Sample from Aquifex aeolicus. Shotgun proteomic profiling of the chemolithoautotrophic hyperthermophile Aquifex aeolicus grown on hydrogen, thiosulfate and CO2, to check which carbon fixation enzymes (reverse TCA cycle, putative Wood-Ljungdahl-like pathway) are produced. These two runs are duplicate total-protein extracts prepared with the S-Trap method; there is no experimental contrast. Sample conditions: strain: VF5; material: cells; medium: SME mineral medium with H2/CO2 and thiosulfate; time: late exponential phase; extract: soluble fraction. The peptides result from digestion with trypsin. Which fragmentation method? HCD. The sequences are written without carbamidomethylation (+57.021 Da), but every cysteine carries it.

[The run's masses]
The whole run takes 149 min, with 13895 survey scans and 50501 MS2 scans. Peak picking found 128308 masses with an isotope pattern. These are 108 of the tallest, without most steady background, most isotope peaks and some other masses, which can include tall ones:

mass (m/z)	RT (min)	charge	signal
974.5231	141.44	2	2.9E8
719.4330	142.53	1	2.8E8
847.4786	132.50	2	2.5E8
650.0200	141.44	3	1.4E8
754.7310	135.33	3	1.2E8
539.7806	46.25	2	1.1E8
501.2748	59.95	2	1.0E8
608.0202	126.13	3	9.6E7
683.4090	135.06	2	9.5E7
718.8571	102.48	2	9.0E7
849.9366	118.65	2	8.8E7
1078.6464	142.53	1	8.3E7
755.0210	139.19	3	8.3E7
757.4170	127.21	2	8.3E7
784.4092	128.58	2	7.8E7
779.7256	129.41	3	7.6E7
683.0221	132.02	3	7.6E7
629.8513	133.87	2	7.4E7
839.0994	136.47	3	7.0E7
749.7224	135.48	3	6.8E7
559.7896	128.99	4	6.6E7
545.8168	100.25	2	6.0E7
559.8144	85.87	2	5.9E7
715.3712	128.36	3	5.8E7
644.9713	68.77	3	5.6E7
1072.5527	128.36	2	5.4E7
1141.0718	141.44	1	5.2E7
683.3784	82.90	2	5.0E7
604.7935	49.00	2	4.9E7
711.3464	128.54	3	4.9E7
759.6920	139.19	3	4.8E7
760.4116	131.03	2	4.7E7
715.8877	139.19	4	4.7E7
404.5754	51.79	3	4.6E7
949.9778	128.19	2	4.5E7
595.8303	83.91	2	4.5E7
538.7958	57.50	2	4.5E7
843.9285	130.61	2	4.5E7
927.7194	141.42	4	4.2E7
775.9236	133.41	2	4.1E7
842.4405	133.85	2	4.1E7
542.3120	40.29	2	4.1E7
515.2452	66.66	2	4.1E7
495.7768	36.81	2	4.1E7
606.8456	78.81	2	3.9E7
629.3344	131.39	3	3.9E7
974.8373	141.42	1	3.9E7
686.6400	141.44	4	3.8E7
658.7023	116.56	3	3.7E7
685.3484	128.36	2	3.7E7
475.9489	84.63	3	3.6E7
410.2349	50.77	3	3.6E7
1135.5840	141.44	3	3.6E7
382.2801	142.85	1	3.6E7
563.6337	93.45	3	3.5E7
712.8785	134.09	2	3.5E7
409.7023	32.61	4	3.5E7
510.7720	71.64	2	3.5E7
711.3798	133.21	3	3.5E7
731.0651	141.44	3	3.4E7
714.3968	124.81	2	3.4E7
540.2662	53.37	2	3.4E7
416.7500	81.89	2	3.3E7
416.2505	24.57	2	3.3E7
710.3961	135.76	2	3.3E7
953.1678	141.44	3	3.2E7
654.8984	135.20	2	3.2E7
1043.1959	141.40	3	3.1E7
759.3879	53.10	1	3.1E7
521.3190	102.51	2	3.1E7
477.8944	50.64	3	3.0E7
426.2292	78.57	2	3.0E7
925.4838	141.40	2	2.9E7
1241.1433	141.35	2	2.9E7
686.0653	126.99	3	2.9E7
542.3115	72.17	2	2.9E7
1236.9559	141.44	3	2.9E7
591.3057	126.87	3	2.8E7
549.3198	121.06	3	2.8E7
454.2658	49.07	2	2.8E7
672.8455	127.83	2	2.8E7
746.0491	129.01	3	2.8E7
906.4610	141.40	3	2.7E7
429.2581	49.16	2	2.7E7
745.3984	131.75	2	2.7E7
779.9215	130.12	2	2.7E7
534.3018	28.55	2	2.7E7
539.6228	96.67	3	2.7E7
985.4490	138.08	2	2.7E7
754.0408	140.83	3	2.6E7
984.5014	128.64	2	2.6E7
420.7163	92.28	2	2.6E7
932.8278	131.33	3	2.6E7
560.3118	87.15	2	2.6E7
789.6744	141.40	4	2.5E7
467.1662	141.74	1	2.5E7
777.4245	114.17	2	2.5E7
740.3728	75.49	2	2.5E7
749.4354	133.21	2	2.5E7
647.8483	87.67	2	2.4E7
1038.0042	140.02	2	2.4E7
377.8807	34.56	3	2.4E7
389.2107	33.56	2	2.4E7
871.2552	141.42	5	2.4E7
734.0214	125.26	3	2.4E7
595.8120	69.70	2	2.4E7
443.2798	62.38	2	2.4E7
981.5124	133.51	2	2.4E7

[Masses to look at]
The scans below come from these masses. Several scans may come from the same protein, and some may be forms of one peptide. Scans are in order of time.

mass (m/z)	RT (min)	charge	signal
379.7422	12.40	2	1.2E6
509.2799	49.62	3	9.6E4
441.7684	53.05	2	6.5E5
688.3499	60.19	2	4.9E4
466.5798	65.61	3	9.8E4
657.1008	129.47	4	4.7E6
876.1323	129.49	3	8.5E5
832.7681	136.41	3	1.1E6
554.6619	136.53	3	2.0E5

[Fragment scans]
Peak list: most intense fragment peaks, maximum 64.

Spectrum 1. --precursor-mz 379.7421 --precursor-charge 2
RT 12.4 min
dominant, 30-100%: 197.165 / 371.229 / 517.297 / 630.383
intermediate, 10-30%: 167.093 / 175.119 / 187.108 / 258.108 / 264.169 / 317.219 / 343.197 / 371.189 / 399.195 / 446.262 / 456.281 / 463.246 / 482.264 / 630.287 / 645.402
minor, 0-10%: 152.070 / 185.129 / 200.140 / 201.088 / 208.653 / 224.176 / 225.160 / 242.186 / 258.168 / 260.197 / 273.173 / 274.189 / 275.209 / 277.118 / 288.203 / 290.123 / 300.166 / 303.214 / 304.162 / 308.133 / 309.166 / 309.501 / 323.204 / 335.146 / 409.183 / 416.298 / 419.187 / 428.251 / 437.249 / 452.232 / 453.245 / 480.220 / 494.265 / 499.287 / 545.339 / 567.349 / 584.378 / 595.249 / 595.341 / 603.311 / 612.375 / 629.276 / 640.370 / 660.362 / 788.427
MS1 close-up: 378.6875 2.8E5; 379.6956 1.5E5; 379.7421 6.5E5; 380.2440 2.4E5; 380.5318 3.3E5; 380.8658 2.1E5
Fragment ions: y6 at 630.38, y5 at 517.30, p-NH3++ at 371.23, y3 at 317.22, int AEG at 258.11, y4 at 446.26, b5-NH3 at 482.26, a6 at 584.38, b5 at 499.29, b2 at 242.19, y2 at 260.20, b2-NH3 at 225.16, b6 at 612.38, b2-H2O at 224.18, int IA at 185.13, y4-H2O at 428.25, b6-NH3 at 595.34, int AE at 201.09
Peptide candidates:
  KIAEGIK - 0.70
  KLAEGIK - 0.25
These differ only by I and L, which have the same mass.
Protein: AB hydrolase-1 domain-containing protein (aq_327, O66664)

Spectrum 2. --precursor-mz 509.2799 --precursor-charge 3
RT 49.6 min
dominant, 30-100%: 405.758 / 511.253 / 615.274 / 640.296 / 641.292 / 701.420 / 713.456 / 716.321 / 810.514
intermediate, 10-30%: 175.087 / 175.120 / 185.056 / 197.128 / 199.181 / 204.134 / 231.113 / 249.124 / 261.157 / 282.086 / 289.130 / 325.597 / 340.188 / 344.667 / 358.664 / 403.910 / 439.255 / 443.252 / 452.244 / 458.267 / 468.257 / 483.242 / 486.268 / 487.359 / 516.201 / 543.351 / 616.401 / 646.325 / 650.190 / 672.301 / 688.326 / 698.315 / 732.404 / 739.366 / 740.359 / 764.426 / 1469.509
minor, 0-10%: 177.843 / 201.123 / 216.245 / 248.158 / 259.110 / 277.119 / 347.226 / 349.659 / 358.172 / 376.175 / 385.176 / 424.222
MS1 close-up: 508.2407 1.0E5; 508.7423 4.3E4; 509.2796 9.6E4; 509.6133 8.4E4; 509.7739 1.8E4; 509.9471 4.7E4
Fragment ions: b6 at 716.32, y6 at 713.46, y7 at 810.51, y7++ at 405.76, b5 at 615.27, b6-H2O at 698.32, int ERVT at 486.27, int PEI at 340.19, b6++ at 358.66, y4 at 487.36, y5 at 616.40, b4 at 516.20, int PEIV at 439.26, a6 at 688.33, b6-H2O++ at 349.66
Peptide candidates:
  DDERVTPPEIVKK - 0.99
Protein: AB hydrolase-1 domain-containing protein (aq_327, O66664)
Likely co-fragmented peptide: EFVESYGGK (2+), giving y2 at 204.13, y3 at 261.16, b2 at 277.12, y4 at 424.22, y5 at 511.25, y6 at 640.30, y7 at 739.37

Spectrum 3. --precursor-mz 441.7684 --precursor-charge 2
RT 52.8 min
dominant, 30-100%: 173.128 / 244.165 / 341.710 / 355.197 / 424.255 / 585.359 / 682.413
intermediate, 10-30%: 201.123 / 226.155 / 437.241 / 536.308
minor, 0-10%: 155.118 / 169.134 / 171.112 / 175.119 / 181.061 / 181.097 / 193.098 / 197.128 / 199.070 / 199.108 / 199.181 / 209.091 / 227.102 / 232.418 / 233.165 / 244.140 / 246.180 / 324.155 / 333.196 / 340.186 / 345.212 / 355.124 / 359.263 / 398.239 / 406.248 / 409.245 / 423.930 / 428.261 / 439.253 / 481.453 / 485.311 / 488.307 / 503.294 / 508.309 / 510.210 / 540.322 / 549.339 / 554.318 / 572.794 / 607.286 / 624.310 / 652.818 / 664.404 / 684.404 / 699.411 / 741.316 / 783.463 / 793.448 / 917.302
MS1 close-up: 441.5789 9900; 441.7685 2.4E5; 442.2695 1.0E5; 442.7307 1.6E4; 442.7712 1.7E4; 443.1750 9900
Fragment ions: y6 at 682.41, y6++ at 341.71, a2 at 173.13, y5 at 585.36, b2 at 201.12, int PPEIV at 536.31, int PPEI at 437.24, int PPE at 324.16, y7 at 783.46, int PEIV at 439.25, int PEI at 340.19, y3 at 359.26, y4 at 488.31, y2 at 246.18, y6-H2O at 664.40, y6-NH3++ at 333.20
Peptide candidates:
  VTPPEIVK - 0.99
Protein: AB hydrolase-1 domain-containing protein (aq_327, O66664)

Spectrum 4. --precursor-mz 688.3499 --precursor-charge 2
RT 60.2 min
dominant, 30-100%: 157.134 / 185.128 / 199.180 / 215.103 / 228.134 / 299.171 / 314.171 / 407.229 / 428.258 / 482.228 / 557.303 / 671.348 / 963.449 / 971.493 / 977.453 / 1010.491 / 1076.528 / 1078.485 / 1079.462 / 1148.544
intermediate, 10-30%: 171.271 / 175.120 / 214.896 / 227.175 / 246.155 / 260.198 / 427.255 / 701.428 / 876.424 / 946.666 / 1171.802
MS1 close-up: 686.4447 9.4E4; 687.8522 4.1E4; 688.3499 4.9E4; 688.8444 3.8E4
Fragment ions: no assignments
Peptide candidates: no confident match

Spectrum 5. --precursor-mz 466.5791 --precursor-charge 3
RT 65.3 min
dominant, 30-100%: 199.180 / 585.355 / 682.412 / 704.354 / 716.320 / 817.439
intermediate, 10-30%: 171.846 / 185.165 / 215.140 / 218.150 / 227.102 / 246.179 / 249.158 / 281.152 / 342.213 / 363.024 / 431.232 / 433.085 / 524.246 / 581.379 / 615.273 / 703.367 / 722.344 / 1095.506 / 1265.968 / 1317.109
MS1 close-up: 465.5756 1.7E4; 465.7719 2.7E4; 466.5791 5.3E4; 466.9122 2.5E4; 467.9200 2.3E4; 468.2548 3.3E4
Relative to scan 2, this peptide measures about 128.10 Da lighter. The peaks in common include that scan's b5 and b6. Shifted by that mass: that scan's y6 to 585.36 (y5 here), y7 to 682.41 (y6 here).
Fragment ions: y6 at 682.41, y5 at 585.36, b6 at 716.32, b5 at 615.27, y2 at 246.18
Peptide candidates:
  DDERVTPPEIVK - 0.80
Protein: AB hydrolase-1 domain-containing protein (aq_327, O66664), if the peptide is right

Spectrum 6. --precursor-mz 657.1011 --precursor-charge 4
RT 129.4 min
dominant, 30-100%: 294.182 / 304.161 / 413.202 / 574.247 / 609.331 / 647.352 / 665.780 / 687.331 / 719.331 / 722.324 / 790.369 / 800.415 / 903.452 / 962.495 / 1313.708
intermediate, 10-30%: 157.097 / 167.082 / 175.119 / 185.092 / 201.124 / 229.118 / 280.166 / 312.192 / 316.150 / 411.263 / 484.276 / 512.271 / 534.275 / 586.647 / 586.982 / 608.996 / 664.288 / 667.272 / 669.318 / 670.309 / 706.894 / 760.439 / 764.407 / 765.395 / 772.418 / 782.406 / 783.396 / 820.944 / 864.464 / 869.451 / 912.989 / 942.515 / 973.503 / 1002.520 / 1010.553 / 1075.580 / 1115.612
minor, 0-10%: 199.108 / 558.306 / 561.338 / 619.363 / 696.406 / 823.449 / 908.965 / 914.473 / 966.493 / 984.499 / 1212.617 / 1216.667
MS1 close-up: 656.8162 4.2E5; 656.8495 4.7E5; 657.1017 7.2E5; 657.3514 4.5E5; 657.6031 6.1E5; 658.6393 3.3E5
Fragment ions: b7 at 800.42, b6 at 687.33, y12 at 1313.71, y2 at 304.16, int PSID at 413.20, y8 at 903.45, y7 at 790.37, y17+++ iso1 at 609.33, y6 at 719.33, int PTL-H2O at 294.18, b5 at 574.25, y14++ at 764.41, y17+++ at 609.00, y9 at 1002.52, y17++ at 912.99, int SID at 316.15, int PSIDV at 512.27, int PS at 185.09, y15++ at 820.94, y16++ at 864.46, y13++ at 706.89, int PS-CO at 157.10, int SI at 201.12, b6-H2O at 669.32, int PS-H2O at 167.08, int LLPS at 411.26, a7 at 772.42, int DL at 229.12, b7-NH3 at 783.40, b7-H2O at 782.41, b6-NH3 at 670.31, y1 at 175.12, int PTL at 312.19, y10 at 1115.61, b9 at 984.50, b9-H2O at 966.49, int PT at 199.11, b11 at 1212.62, y10++ at 558.31
Peptide candidates:
  KDNTDLLPSIDVPTLVIAGKDDER via the M+1 peak - 0.99
Protein: AB hydrolase-1 domain-containing protein (aq_327, O66664)

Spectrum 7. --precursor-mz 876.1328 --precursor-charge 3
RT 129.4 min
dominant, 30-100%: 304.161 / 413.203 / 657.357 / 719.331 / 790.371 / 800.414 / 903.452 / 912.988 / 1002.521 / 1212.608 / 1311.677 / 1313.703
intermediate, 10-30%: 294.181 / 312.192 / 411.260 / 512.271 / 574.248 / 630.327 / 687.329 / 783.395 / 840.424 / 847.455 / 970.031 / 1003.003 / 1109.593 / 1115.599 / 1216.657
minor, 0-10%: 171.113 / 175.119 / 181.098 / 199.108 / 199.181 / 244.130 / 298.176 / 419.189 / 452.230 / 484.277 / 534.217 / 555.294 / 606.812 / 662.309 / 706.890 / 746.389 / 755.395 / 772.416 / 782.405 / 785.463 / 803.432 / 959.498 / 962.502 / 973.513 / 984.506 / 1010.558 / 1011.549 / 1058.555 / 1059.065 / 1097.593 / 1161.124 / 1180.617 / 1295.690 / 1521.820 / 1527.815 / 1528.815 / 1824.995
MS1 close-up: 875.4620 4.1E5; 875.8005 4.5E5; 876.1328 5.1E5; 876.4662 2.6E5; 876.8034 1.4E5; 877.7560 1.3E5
Fragment ions: y12 at 1313.70, b7 at 800.41, y2 at 304.16, y7 at 790.37, y8 at 903.45, int PSID at 413.20, b12 at 1311.68, y6 at 719.33, y12++ at 657.36, b11 at 1212.61, y17++ at 912.99, y9 at 1002.52, int PSIDV at 512.27, b6 at 687.33, int PTL-H2O at 294.18, y10 at 1115.60, b5 at 574.25, y11 at 1216.66, int LLPS at 411.26, int PTL at 312.19, b7-NH3 at 783.40, y1 at 175.12, int PT at 199.11, y8++ at 452.23, b7-H2O at 782.41, b22++ at 1161.12, b15-NH3++ at 803.43, y3 at 419.19, b10 at 1097.59, int PT-H2O at 181.10, b9 at 984.51, y14 iso1 at 1528.82, b14-H2O++ at 746.39, b14++ at 755.40, y12-H2O at 1295.69, a7 at 772.42, b11++ at 606.81, y5 at 662.31, y13++ at 706.89, int PT-CO at 171.11, b2 at 244.13, y14 at 1527.82, y4 at 534.22, int LPS at 298.18
Peptide candidates:
  KDNTDLLPSIDVPTLVIAGKDDER via the M+2 peak - 0.99
Protein: AB hydrolase-1 domain-containing protein (aq_327, O66664)

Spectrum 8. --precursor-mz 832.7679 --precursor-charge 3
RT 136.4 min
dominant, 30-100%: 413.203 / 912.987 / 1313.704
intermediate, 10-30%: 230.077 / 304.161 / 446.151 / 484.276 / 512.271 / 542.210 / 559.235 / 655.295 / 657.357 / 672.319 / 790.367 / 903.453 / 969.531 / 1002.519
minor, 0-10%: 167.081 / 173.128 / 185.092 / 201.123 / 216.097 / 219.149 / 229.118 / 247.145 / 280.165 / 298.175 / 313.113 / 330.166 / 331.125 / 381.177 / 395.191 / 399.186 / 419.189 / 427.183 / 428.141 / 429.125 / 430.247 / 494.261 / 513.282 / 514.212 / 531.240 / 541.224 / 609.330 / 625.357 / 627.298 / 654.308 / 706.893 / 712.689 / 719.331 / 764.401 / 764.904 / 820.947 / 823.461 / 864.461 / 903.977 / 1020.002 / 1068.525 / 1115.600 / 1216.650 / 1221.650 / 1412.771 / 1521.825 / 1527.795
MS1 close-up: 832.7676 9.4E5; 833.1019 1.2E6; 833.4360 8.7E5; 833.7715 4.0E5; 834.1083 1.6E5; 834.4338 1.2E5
Fragment ions: y12 at 1313.70, y17++ at 912.99, int PSID at 413.20, b4 at 446.15, int PSIDV at 512.27, b5 at 559.24, y2 at 304.16, b2 at 230.08, y12++ at 657.36, y8 at 903.45, b6-NH3 at 655.30, y9 at 1002.52, y18++ at 969.53, y7 at 790.37, b5-NH3 at 542.21, b6 at 672.32, b5-H2O at 541.22, y6 at 719.33, b4-H2O at 428.14, b3 at 331.13, y14 at 1527.80, a5 at 531.24, int SI at 201.12, b6-H2O at 654.31, b4-NH3 at 429.13, int LPS-H2O at 280.17, int PS at 185.09, y13 at 1412.77, y13++ at 706.89, int TDL at 330.17, int DL at 229.12, y11 at 1216.65, b3-H2O at 313.11, int LPS at 298.18, int NT at 216.10, y14++ iso1 at 764.90, y16++ at 864.46, y15++ at 820.95, y10 at 1115.60, y3 at 419.19, int SI-CO at 173.13, y17-H2O++ at 903.98, int PS-H2O at 167.08, y14++ at 764.40
Peptide candidates:
  DNTDLLPSIDVPTLVIAGKDDER - 0.99
Protein: AB hydrolase-1 domain-containing protein (aq_327, O66664)

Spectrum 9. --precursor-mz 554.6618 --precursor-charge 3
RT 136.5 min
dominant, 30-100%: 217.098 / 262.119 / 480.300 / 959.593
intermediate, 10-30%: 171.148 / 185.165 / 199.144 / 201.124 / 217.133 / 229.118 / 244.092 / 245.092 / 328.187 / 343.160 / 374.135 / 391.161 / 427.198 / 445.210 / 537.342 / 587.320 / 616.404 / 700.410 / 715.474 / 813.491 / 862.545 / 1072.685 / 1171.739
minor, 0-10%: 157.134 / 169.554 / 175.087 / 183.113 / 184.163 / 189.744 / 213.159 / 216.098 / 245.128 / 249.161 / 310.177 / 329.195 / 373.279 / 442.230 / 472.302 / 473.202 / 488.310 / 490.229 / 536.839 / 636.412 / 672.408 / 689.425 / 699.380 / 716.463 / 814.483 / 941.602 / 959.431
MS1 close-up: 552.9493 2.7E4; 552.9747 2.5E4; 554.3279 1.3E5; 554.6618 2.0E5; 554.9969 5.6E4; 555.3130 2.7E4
Fragment ions: y8 at 959.59, y8++ at 480.30, b2 at 262.12, int EV at 229.12, int VI-CO at 185.17, int EVV at 328.19, b2-NH3 at 245.09, int NE at 244.09, int NEV at 343.16, y6 at 715.47, int VV at 199.14, b3 at 391.16, int EV-CO at 201.12, b3-NH3 at 374.14, y7 at 862.55, y9 at 1072.69, y5 at 616.40, int PFVKD at 587.32, y9++ iso1 at 537.34, y10 at 1171.74, int PF-CO at 217.13, int VV-CO at 171.15, int PF at 245.13, y9++ at 536.84, int NEVV at 442.23, int VI at 213.16, y4 at 488.31, b4-NH3 at 473.20, y3 at 373.28, int NE-CO at 216.10, b4 at 490.23, int EVV-H2O at 310.18
Peptide candidates:
  FNEVVIPFVKDLLK via the M+1 peak - 0.99
Protein: AB hydrolase-1 domain-containing protein (aq_327, O66664)

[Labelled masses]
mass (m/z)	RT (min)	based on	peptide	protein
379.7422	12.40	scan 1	KIAEGIK (I or L uncertain)	AB hydrolase-1 domain-containing protein (O66664)
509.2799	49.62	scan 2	DDERVTPPEIVKK	AB hydrolase-1 domain-containing protein (O66664)
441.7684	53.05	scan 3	VTPPEIVK	AB hydrolase-1 domain-containing protein (O66664)
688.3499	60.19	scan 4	unknown	-
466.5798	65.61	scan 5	DDERVTPPEIVK (uncertain)	AB hydrolase-1 domain-containing protein (O66664), if the peptide is right
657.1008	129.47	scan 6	KDNTDLLPSIDVPTLVIAGKDDER via the M+1 peak	AB hydrolase-1 domain-containing protein (O66664)
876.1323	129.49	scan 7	KDNTDLLPSIDVPTLVIAGKDDER via the M+2 peak	AB hydrolase-1 domain-containing protein (O66664)
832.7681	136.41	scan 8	DNTDLLPSIDVPTLVIAGKDDER	AB hydrolase-1 domain-containing protein (O66664)
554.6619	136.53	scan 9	FNEVVIPFVKDLLK via the M+1 peak	AB hydrolase-1 domain-containing protein (O66664)

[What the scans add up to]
- Scans 1, 2, 3, 6, 7, 8 and 9: 6 peptides of AB hydrolase-1 domain-containing protein (aq_327, O66664). These scans cover residues 181-219 and 241-254 of its 256 residues. Scan 5 may belong here too.